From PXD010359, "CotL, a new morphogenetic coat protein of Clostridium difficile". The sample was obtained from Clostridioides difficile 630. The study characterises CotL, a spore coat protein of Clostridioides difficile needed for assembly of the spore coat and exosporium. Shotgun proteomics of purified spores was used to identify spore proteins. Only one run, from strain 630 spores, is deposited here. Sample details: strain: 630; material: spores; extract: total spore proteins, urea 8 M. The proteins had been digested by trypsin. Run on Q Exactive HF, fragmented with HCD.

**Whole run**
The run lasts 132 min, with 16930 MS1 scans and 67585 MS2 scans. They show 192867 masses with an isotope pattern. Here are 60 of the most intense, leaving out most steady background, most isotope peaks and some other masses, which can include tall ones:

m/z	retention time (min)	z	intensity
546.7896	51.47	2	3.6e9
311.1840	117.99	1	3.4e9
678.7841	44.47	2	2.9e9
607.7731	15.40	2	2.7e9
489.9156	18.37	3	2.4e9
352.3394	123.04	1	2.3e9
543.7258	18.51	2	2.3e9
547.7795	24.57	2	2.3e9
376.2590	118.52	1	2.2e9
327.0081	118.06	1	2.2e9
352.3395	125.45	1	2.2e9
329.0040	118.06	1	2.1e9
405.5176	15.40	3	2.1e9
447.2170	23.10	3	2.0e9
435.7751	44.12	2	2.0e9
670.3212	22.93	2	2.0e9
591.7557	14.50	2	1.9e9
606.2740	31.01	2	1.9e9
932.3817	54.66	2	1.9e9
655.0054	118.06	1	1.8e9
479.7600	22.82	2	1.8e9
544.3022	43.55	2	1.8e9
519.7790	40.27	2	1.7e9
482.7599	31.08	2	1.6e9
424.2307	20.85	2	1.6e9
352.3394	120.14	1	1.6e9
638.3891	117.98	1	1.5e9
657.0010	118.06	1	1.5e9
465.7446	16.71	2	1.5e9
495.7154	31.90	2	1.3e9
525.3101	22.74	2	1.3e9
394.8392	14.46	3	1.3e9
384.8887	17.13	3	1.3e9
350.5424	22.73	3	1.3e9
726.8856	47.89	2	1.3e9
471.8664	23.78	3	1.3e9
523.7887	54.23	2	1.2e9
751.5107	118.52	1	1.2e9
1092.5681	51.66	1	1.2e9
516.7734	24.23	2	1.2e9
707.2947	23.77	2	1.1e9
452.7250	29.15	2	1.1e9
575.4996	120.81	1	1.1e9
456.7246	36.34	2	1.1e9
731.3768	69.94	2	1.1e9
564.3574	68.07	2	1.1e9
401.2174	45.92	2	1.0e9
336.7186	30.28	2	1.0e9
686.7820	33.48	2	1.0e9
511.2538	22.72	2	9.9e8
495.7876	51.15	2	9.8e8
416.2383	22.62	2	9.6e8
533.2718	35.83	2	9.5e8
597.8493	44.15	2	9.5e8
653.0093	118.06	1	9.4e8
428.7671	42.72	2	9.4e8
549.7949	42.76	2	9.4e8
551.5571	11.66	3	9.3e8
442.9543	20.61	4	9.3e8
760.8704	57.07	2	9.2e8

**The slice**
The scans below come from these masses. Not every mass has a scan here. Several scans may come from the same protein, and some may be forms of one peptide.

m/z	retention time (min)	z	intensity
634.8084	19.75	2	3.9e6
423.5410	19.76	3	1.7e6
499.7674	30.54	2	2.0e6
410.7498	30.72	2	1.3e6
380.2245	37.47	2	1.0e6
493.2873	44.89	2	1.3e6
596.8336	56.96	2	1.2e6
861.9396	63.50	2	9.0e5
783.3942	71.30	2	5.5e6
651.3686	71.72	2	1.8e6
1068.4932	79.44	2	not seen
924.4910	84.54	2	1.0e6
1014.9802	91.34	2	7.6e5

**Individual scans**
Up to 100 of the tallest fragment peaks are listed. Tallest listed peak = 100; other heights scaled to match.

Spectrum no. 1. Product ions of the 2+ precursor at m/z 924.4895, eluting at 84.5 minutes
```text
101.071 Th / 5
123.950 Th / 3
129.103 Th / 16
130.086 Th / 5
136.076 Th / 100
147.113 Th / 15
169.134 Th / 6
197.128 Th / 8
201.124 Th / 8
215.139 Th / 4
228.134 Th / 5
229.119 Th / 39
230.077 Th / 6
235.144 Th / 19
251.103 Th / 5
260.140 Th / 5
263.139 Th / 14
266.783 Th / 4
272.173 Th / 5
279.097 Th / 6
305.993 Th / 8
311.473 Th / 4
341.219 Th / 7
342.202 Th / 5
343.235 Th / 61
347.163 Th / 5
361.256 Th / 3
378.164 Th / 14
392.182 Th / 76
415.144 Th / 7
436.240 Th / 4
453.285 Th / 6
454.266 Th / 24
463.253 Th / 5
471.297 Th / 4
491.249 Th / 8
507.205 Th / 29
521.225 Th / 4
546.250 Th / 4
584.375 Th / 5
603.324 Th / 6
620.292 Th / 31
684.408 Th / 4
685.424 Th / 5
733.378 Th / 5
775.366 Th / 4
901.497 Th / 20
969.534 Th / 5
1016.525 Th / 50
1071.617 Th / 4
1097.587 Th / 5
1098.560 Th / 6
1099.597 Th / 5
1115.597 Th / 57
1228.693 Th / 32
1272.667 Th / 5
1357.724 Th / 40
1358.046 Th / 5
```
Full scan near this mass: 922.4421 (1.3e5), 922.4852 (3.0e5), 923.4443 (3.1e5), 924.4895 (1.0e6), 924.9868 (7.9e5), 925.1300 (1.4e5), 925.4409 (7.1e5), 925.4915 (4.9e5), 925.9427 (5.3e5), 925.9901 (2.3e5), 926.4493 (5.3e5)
Fragment matches: 147.113 [y1], 343.235 [y3], 471.297 [y4], 584.375 [y5], 685.424 [y6], 901.497 [y8], 1016.525 [y9], 1115.597 [y10], 1228.693 [y11], 1357.724 [y12], 229.119 [b2], 392.182 [b3], 491.249 [b4], 620.292 [b5], 733.378 [b6], 129.103 [y1-H2O], 130.086 [y1-NH3], 453.285 [y4-H2O], 454.266 [y4-NH3], 1097.587 [y10-H2O], 1098.560 [y10-NH3], 201.124 [a2], 463.253 [a4], 169.134 [int. PV-CO], 197.128 [int. PV], 215.139 [int. TL], 235.144 [int. YV-CO], 251.103 [int. DY-CO], 263.139 [int. YV], 279.097 [int. DY], 342.202 [int. VEI], 378.164 [int. DYV], 507.205 [int. DYVE], 101.071 [immonium Q], 136.076 [immonium Y]
Rank 1: IDYVEIVDSETLQPVK (almost certain)

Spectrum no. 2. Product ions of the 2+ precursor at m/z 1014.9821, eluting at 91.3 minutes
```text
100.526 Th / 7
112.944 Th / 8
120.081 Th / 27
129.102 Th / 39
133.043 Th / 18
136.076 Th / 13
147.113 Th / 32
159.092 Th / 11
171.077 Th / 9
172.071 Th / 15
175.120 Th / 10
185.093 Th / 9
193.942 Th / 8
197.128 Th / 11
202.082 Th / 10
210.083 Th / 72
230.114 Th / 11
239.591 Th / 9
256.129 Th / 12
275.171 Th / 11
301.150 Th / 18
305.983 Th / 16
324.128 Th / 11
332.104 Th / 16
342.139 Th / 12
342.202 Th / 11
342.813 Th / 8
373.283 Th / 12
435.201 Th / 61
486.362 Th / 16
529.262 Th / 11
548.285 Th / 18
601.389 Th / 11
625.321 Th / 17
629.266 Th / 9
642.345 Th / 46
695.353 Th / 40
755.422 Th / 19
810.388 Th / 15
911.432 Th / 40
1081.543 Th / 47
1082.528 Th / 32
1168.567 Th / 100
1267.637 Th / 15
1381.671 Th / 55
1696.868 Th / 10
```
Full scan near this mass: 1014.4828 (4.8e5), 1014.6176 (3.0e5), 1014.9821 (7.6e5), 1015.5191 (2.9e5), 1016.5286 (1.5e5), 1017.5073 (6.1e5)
Fragment matches: 147.113 [y1], 275.171 [y3], 435.201 [y4], 548.285 [y5], 695.353 [y6], 810.388 [y7], 911.432 [y8], 1081.543 [y10], 1168.567 [y11], 1267.637 [y12], 1381.671 [y13], 1696.868 [y16], 172.071 [b2], 332.104 [b3], 129.102 [y1-H2O], 625.321 [y12-H2O 2+], 629.266 [b6-H2O], 301.150 [int. NVS], 120.081 [immonium F], 133.043 [immonium C(cam)]
Rank 1: GNC[Carbamidomethyl]TTINVSGLTDFLC[Carbamidomethyl]GAK as its M+1 isotope (almost certain)

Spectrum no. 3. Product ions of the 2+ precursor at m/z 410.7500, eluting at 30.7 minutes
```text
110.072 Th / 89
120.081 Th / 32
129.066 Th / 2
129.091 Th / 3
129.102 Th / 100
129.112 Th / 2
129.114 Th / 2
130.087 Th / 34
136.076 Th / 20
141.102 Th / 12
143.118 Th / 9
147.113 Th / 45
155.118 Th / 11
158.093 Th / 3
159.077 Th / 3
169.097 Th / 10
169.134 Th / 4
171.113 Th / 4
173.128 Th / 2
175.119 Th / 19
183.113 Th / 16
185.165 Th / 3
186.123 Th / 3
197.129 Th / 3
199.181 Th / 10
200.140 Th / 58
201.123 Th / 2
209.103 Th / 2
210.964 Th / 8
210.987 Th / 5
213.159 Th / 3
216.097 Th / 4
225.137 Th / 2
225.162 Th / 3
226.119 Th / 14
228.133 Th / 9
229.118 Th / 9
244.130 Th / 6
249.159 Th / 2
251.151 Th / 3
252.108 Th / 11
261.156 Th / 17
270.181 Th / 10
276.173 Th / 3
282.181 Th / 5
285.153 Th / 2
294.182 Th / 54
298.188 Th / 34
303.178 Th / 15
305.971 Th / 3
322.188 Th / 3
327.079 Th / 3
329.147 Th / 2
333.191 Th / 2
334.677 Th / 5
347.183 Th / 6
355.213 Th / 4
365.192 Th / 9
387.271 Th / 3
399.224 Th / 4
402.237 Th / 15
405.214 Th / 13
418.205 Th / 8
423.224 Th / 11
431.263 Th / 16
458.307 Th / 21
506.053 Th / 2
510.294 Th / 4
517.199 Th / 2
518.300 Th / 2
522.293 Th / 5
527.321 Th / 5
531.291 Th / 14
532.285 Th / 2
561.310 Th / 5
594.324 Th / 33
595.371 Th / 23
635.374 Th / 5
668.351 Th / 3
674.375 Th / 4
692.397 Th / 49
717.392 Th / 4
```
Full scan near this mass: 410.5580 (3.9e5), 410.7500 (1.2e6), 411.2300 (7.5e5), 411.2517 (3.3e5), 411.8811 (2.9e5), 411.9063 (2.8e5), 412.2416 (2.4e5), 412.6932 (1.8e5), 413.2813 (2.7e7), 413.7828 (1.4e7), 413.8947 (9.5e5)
Fragment matches: 147.113 [y1], 294.182 [y2], 423.224 [y3], 522.293 [y4], 635.374 [y5], 692.397 [y6], 186.123 [b2], 527.321 [b5], 129.102 [y1-H2O], 130.087 [y1-NH3], 276.173 [y2-H2O], 405.214 [y3-H2O], 169.097 [b2-NH3], 282.181 [b3-NH3], 510.294 [b5-NH3], 402.237 [prec-NH3 2+], 270.181 [int. GLV], 399.224 [int. GLVE], 120.081 [immonium F]
Rank 1: KGLVEFK (almost certain)

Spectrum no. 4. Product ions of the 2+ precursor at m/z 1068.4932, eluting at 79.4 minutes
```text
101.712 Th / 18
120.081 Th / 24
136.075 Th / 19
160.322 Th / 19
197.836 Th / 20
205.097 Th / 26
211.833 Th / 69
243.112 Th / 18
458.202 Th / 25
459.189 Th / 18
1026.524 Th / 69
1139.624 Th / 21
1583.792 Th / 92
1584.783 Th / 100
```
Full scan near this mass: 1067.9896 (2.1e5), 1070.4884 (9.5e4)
Fragment matches: 1026.524 [y9], 1139.624 [y10], 1583.792 [y14], 205.097 [b2], 120.081 [immonium F], 136.075 [immonium Y], 1584.783 [y14 13C]
Rank 1: GFESMPESMITQSSVSYVR as its M+1 isotope (about even)

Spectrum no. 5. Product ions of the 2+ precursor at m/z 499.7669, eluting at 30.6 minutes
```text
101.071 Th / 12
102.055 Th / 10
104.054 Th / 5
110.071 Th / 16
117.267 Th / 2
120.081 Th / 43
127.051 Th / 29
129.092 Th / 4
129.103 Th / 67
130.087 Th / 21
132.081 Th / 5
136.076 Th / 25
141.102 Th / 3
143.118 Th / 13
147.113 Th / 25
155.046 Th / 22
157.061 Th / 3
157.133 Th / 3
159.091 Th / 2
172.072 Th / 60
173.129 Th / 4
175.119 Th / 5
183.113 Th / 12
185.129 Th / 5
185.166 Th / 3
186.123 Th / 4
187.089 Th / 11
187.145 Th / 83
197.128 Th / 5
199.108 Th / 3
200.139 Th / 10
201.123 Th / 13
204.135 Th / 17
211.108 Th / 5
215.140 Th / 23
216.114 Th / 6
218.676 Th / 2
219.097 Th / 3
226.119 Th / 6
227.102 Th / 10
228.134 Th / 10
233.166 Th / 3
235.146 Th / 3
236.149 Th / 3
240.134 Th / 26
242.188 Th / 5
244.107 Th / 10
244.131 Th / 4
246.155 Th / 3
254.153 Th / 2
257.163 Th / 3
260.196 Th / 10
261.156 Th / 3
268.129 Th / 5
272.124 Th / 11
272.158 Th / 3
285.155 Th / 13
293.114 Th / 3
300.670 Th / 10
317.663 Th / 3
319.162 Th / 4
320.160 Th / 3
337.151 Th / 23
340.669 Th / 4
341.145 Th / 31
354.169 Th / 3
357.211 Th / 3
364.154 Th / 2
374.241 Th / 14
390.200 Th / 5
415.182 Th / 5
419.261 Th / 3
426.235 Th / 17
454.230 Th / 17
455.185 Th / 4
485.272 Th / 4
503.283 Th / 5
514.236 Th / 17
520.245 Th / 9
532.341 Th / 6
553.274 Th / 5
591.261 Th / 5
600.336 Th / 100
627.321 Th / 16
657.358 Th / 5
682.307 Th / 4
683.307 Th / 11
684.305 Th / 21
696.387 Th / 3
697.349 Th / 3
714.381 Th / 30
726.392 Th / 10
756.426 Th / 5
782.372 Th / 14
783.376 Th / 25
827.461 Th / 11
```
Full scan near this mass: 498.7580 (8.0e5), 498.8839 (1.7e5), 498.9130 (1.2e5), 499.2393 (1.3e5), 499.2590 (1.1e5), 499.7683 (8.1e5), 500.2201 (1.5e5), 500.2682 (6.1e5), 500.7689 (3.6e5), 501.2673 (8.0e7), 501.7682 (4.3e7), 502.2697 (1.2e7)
Fragment matches: 147.113 [y1], 260.196 [y2], 374.241 [y3], 503.283 [y4], 600.336 [y5], 300.670 [y5 2+], 714.381 [y6], 827.461 [y7], 172.072 [b2], 285.155 [b3], 129.103 [y1-H2O], 130.087 [y1-NH3], 242.188 [y2-H2O], 357.211 [y3-NH3], 485.272 [y4-H2O], 697.349 [y6-NH3], 155.046 [b2-NH3], 268.129 [b3-NH3], 257.163 [a3], 341.145 [int. NPE], 454.230 [int. LNPE], 102.055 [immonium E]
Rank 1: GNLNPENIK (almost certain)

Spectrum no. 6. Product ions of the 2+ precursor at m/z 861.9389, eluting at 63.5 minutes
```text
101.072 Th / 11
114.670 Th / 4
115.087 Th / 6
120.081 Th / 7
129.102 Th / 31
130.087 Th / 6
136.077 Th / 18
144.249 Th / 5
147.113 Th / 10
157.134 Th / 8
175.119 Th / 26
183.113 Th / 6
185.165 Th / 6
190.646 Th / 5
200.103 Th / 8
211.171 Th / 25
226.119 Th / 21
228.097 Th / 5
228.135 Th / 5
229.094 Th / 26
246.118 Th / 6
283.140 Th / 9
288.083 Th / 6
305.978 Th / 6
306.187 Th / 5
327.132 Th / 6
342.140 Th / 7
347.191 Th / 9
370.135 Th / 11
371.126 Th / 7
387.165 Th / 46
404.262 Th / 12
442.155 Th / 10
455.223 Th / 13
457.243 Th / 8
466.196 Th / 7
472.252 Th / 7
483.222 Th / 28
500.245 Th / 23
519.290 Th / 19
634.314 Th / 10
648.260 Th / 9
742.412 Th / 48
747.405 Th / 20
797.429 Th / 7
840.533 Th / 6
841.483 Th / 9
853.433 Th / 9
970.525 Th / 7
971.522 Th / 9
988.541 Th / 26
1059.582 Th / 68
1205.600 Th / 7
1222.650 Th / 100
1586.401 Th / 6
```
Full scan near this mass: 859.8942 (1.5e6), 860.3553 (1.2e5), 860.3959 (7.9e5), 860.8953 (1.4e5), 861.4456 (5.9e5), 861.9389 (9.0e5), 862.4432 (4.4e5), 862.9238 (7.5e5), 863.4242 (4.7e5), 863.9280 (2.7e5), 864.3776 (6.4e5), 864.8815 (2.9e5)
Fragment matches: 175.119 [y1], 404.262 [y3], 519.290 [y4], 634.314 [y5], 747.405 [y6], 988.541 [y8], 1059.582 [y9], 1222.650 [y10], 387.165 [b4], 500.245 [b5], 970.525 [y8-H2O], 971.522 [y8-NH3], 1205.600 [y10-NH3], 370.135 [b4-NH3], 483.222 [b5-NH3], 472.252 [a5], 200.103 [int. AQ], 228.135 [int. NI], 229.094 [int. NN], 101.072 [immonium Q], 136.077 [immonium Y]
Rank 1: SANNIYAQIIDDTKR as its M+1 isotope (highly likely)

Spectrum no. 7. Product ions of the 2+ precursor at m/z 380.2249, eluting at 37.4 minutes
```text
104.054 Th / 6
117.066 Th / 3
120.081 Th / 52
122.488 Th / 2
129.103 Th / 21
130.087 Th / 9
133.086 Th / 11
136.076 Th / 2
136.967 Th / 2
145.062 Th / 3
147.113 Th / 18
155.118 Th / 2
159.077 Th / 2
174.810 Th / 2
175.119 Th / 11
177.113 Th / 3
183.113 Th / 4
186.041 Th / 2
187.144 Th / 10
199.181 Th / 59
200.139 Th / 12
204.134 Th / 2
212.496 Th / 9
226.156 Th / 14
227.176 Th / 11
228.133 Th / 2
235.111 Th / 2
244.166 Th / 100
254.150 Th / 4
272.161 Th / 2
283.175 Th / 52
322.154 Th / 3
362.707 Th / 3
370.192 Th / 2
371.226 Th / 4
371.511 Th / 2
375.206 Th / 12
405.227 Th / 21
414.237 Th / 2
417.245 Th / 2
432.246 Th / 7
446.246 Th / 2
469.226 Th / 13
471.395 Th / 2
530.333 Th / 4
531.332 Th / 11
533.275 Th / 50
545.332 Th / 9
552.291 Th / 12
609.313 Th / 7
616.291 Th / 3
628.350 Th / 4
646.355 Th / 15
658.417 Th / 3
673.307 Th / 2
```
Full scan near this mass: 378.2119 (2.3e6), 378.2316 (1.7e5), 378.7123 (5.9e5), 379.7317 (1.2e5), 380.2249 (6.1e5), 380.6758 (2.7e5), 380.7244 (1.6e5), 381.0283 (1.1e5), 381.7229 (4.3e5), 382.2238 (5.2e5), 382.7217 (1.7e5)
Fragment matches: 147.113 [y1], 244.166 [y2], 375.206 [y3], 446.246 [y4], 533.275 [y5], 646.355 [y6], 227.176 [b2], 129.103 [y1-H2O], 130.087 [y1-NH3], 226.156 [y2-H2O], 628.350 [y6-H2O], 199.181 [a2], 371.226 [prec-H2O 2+], 159.077 [int. SA], 254.150 [int. LSA-H2O], 272.161 [int. LSA], 104.054 [immonium M]
Rank 1: LLSAMPK (almost certain)

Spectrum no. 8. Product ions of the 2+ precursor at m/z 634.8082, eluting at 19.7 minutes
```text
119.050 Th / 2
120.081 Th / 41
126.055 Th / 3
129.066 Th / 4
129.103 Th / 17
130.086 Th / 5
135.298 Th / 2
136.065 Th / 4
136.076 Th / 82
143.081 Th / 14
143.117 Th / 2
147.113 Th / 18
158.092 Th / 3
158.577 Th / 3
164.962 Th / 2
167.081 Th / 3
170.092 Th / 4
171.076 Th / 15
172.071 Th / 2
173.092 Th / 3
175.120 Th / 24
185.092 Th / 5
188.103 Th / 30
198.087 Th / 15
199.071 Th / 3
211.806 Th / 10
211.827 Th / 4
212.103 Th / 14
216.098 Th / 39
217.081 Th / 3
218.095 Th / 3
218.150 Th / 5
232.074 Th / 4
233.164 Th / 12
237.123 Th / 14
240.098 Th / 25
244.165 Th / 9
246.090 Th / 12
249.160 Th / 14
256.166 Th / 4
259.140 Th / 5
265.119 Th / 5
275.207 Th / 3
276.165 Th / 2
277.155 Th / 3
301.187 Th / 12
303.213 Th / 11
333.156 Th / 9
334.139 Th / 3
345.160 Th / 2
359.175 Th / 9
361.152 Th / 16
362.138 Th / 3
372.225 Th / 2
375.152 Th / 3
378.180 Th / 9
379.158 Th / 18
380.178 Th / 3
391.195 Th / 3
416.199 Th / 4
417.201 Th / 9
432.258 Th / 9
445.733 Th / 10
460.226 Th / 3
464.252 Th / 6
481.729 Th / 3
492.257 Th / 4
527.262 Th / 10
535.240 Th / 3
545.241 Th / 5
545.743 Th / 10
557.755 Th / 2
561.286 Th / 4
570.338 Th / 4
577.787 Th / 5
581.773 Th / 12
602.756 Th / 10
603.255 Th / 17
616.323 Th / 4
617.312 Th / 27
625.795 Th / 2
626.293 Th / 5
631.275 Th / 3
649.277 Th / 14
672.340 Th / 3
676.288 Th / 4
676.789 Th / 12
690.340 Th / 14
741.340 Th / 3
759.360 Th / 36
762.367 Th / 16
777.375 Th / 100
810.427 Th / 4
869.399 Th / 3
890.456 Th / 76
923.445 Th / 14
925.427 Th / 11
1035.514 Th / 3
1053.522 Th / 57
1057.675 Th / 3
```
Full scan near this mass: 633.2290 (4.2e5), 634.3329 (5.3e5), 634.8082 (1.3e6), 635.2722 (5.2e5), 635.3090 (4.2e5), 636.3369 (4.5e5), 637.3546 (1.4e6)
Fragment matches: 147.113 [y1], 303.213 [y2], 432.258 [y3], 690.340 [y5], 777.375 [y6], 890.456 [y7], 445.733 [y7 2+], 1053.522 [y8], 527.262 [y8 2+], 577.787 [y9 2+], 216.098 [b2], 379.158 [b3], 129.103 [y1-H2O], 130.086 [y1-NH3], 672.340 [y5-H2O], 759.360 [y6-H2O], 1035.514 [y8-H2O], 198.087 [b2-H2O], 199.071 [b2-NH3], 361.152 [b3-H2O], 362.138 [b3-NH3], 188.103 [a2], 625.795 [prec-H2O 2+], 626.293 [prec-NH3 2+], 217.081 [int. SE], 237.123 [int. TY-CO], 249.160 [int. YL-CO], 265.119 [int. TY], 277.155 [int. YL], 136.076 [immonium Y]
Rank 1: NTYLSEEERK (almost certain)

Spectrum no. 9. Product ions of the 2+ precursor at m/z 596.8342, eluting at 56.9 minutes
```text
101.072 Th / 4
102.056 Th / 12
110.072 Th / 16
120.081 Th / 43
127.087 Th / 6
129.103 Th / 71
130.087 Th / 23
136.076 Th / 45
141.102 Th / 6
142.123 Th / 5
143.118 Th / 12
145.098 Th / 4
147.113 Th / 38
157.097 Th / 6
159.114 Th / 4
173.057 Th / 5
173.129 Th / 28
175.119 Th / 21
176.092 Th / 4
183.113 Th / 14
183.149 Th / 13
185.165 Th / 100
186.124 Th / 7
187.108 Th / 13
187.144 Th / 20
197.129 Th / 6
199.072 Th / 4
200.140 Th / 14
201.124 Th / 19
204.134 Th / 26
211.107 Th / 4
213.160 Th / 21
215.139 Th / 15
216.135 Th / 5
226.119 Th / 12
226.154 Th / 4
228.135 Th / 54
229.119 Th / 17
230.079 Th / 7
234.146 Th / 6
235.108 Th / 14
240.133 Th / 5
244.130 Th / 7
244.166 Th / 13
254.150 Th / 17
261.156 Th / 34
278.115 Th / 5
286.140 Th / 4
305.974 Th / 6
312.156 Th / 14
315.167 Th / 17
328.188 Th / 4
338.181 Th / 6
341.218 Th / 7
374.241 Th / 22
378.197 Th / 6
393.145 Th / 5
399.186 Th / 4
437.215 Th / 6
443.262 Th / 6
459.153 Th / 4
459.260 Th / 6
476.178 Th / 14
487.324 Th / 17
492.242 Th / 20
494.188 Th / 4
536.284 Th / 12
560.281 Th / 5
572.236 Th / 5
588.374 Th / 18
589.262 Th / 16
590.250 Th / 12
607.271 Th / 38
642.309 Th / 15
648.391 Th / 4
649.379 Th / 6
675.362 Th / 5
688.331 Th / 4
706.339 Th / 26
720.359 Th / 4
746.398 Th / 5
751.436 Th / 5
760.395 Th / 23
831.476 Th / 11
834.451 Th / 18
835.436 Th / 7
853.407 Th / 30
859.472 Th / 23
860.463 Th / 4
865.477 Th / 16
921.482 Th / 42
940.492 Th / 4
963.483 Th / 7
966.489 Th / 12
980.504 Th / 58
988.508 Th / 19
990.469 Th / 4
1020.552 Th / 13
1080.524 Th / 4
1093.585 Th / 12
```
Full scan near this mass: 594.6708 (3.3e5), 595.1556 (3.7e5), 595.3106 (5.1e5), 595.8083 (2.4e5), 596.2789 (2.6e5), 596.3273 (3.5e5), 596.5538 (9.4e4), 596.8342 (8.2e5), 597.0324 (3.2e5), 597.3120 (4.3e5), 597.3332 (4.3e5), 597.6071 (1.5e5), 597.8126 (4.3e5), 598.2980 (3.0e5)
Fragment matches: 147.113 [y1], 261.156 [y2], 374.241 [y3], 487.324 [y4], 588.374 [y5], 751.436 [y6], 865.477 [y7], 980.504 [y8], 1093.585 [y9], 213.160 [b2], 328.188 [b3], 706.339 [b6], 129.103 [y1-H2O], 130.087 [y1-NH3], 244.130 [y2-NH3], 963.483 [y8-NH3], 688.331 [b6-H2O], 185.165 [a2], 494.188 [int. DNYT], 136.076 [immonium Y]
Rank 1: VLDNYTLLNK (almost certain)
Further peaks fit a co-eluting peptide: INLFVDNGSSK/2 at m/z 597.31, with 228.135 [b2], 234.146 [y2], 341.218 [b3], 378.197 [y4], 492.242 [y5], 607.271 [y6], 853.407 [y8], 966.489 [y9]

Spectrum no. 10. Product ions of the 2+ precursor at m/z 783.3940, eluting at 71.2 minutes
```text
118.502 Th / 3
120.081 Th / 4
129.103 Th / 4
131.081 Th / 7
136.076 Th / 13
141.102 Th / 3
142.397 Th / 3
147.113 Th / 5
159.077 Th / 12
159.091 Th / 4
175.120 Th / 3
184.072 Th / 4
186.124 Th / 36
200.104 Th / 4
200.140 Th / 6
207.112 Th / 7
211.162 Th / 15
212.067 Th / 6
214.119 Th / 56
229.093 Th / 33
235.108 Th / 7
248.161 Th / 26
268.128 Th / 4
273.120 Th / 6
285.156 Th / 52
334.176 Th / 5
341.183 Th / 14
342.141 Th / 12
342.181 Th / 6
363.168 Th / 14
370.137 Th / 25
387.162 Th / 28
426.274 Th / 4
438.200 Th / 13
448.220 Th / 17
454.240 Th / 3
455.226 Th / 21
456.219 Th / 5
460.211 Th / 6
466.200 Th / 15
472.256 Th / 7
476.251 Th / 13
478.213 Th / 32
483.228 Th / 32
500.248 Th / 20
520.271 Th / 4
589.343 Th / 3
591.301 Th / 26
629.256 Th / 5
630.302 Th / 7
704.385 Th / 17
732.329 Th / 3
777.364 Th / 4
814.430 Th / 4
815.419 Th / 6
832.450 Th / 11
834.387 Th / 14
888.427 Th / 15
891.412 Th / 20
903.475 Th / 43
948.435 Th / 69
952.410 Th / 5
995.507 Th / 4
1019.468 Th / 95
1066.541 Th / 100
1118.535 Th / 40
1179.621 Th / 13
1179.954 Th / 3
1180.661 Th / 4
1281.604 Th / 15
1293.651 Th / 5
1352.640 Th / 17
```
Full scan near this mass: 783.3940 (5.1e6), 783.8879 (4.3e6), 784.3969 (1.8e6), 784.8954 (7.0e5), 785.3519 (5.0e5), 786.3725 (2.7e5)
Fragment matches: 147.113 [y1], 248.161 [y2], 478.213 [y4], 591.301 [y5], 704.385 [y6], 832.450 [y7], 903.475 [y8], 1066.541 [y9], 1179.621 [y10], 159.077 [b2], 273.120 [b3], 387.162 [b4], 500.248 [b5], 129.103 [y1-H2O], 460.211 [y4-H2O], 814.430 [y7-H2O], 815.419 [y7-NH3], 370.137 [b4-NH3], 483.228 [b5-NH3], 131.081 [a2], 363.168 [int. YAQ], 426.274 [int. AQII], 476.251 [int. IYAQ], 136.076 [immonium Y]
Rank 1: SANNIYAQIIDDTK (almost certain)

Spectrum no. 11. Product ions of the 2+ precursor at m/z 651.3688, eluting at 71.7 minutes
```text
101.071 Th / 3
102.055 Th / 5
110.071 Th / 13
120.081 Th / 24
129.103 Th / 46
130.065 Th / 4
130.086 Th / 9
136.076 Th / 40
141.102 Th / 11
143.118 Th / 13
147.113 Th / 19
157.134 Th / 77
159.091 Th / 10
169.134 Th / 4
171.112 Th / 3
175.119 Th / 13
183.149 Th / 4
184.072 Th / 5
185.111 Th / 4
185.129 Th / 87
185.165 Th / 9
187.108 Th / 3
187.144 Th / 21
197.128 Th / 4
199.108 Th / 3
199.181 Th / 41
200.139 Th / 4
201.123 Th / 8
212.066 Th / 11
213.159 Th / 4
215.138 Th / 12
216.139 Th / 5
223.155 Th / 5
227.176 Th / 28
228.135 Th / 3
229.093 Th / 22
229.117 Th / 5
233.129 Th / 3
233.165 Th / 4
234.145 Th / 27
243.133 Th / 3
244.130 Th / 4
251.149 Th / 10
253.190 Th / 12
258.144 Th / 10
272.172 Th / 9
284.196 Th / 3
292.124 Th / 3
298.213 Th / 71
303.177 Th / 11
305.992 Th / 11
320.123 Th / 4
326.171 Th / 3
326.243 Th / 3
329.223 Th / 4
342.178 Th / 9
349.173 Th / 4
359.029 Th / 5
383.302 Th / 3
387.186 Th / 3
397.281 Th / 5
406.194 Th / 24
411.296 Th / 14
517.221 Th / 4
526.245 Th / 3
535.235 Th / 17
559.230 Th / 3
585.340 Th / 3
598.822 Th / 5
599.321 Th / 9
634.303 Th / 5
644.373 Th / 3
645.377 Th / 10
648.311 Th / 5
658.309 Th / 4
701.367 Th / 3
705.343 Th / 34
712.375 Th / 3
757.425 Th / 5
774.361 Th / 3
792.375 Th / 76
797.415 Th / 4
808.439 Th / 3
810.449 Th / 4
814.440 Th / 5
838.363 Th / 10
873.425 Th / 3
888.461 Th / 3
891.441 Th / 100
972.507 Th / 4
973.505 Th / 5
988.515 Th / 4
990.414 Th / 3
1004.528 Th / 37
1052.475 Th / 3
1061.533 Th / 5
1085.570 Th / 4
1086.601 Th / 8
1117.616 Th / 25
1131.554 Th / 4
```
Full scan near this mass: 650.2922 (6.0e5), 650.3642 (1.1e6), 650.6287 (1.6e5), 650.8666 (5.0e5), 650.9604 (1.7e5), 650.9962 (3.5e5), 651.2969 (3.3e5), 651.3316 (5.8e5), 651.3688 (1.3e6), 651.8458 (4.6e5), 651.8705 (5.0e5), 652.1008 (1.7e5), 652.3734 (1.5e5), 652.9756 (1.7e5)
Fragment matches: 147.113 [y1], 234.145 [y2], 349.173 [y3], 406.194 [y4], 535.235 [y5], 705.343 [y7], 792.375 [y8], 891.441 [y9], 1004.528 [y10], 1117.616 [y11], 185.129 [b2], 298.213 [b3], 411.296 [b4], 129.103 [y1-H2O], 130.086 [y1-NH3], 517.221 [y5-H2O], 774.361 [y8-H2O], 873.425 [y9-H2O], 157.134 [a2], 383.302 [a4], 143.118 [int. GL-CO], 171.112 [int. GL], 185.165 [int. IV-CO], 187.108 [int. VS], 199.181 [int. IL-CO], 213.159 [int. IV], 215.138 [int. LE-CO], 227.176 [int. IL], 243.133 [int. LE], 244.130 [int. VSG], 258.144 [int. SGL], 326.243 [int. LIV], 387.186 [int. SGLE], 102.055 [immonium E]
Rank 1: AILIVSGLEGDSK (almost certain)

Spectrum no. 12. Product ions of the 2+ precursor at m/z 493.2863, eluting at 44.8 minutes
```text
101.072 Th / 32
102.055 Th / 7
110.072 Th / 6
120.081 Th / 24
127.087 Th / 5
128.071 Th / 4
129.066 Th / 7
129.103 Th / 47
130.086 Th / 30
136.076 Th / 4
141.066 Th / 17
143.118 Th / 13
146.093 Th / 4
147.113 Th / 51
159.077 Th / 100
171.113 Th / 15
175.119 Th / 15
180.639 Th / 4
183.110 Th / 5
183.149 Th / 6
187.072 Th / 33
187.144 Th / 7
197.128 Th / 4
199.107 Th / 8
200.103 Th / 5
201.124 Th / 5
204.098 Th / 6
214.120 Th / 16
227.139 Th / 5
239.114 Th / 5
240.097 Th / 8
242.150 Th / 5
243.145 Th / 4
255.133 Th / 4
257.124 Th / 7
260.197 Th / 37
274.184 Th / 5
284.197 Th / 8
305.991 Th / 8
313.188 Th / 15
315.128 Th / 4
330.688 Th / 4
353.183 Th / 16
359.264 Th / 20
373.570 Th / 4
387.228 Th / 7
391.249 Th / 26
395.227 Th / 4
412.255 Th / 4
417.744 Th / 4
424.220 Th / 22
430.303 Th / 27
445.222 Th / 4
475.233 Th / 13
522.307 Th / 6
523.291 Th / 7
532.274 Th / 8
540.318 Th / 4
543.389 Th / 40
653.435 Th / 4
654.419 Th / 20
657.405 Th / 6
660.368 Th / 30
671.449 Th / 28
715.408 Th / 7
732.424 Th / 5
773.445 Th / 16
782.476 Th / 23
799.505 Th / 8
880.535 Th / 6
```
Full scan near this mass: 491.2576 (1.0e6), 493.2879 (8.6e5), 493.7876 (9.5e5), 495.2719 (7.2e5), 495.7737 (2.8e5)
Fragment matches: 147.113 [y1], 260.197 [y2], 359.264 [y3], 430.303 [y4], 543.389 [y5], 671.449 [y6], 799.505 [y7], 187.072 [b2], 315.128 [b3], 129.103 [y1-H2O], 130.086 [y1-NH3], 654.419 [y6-NH3], 782.476 [y7-NH3], 159.077 [a2], 143.118 [int. AV-CO], 171.113 [int. AV], 200.103 [int. AQ], 242.150 [int. QL], 257.124 [int. QQ], 284.197 [int. LAV], 313.188 [int. QLA], 412.255 [int. QLAV], 101.072 [immonium Q]
Rank 1: DAQQLAVIK (almost certain)

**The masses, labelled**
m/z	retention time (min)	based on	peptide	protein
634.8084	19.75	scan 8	NTYLSEEERK	panC
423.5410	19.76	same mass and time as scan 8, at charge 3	NTYLSEEERK	panC
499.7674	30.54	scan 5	GNLNPENIK	panC
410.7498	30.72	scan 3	KGLVEFK	ABC-type transport system, multidrug-family ATP-binding/permease (Q186A1)
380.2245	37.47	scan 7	LLSAMPK	ABC-type transport system, multidrug-family ATP-binding/permease (Q186A1)
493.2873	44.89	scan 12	DAQQLAVIK	panC
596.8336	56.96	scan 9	VLDNYTLLNK	ABC-type transport system, multidrug-family ATP-binding/permease (Q186A1)
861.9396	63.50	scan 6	SANNIYAQIIDDTKR as its M+1 isotope	rplR
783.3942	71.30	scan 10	SANNIYAQIIDDTK	rplR
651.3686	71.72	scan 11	AILIVSGLEGDSK	ABC-type transport system, multidrug-family ATP-binding/permease (Q186A1)
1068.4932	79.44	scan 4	GFESMPESMITQSSVSYVR as its M+1 isotope (uncertain)	ABC-type transport system, multidrug-family ATP-binding/permease (Q186A1), if the peptide is right
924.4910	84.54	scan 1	IDYVEIVDSETLQPVK	panC
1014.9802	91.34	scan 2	GNC[Carbamidomethyl]TTINVSGLTDFLC[Carbamidomethyl]GAK as its M+1 isotope	panC

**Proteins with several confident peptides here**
- Scans 1, 2, 5, 8 and 12: 5 peptides of Pantothenate synthetase (panC, Q18C33). These scans cover residues 101-119, 149-157, 187-196, 215-223 and 238-253 of its 282 residues.
- Scans 3, 7, 9 and 11: 4 peptides of ABC-type transport system, multidrug-family ATP-binding/permease (CD630_22110, Q186A1). These scans cover residues 77-86, 125-137, 165-171 and 500-506 of its 748 residues. Scan 4 may belong here too.
- Scans 6 and 10: 2 peptides of Large ribosomal subunit protein uL18 (rplR, Q18CH4). These scans cover residues 36-50 of its 122 residues.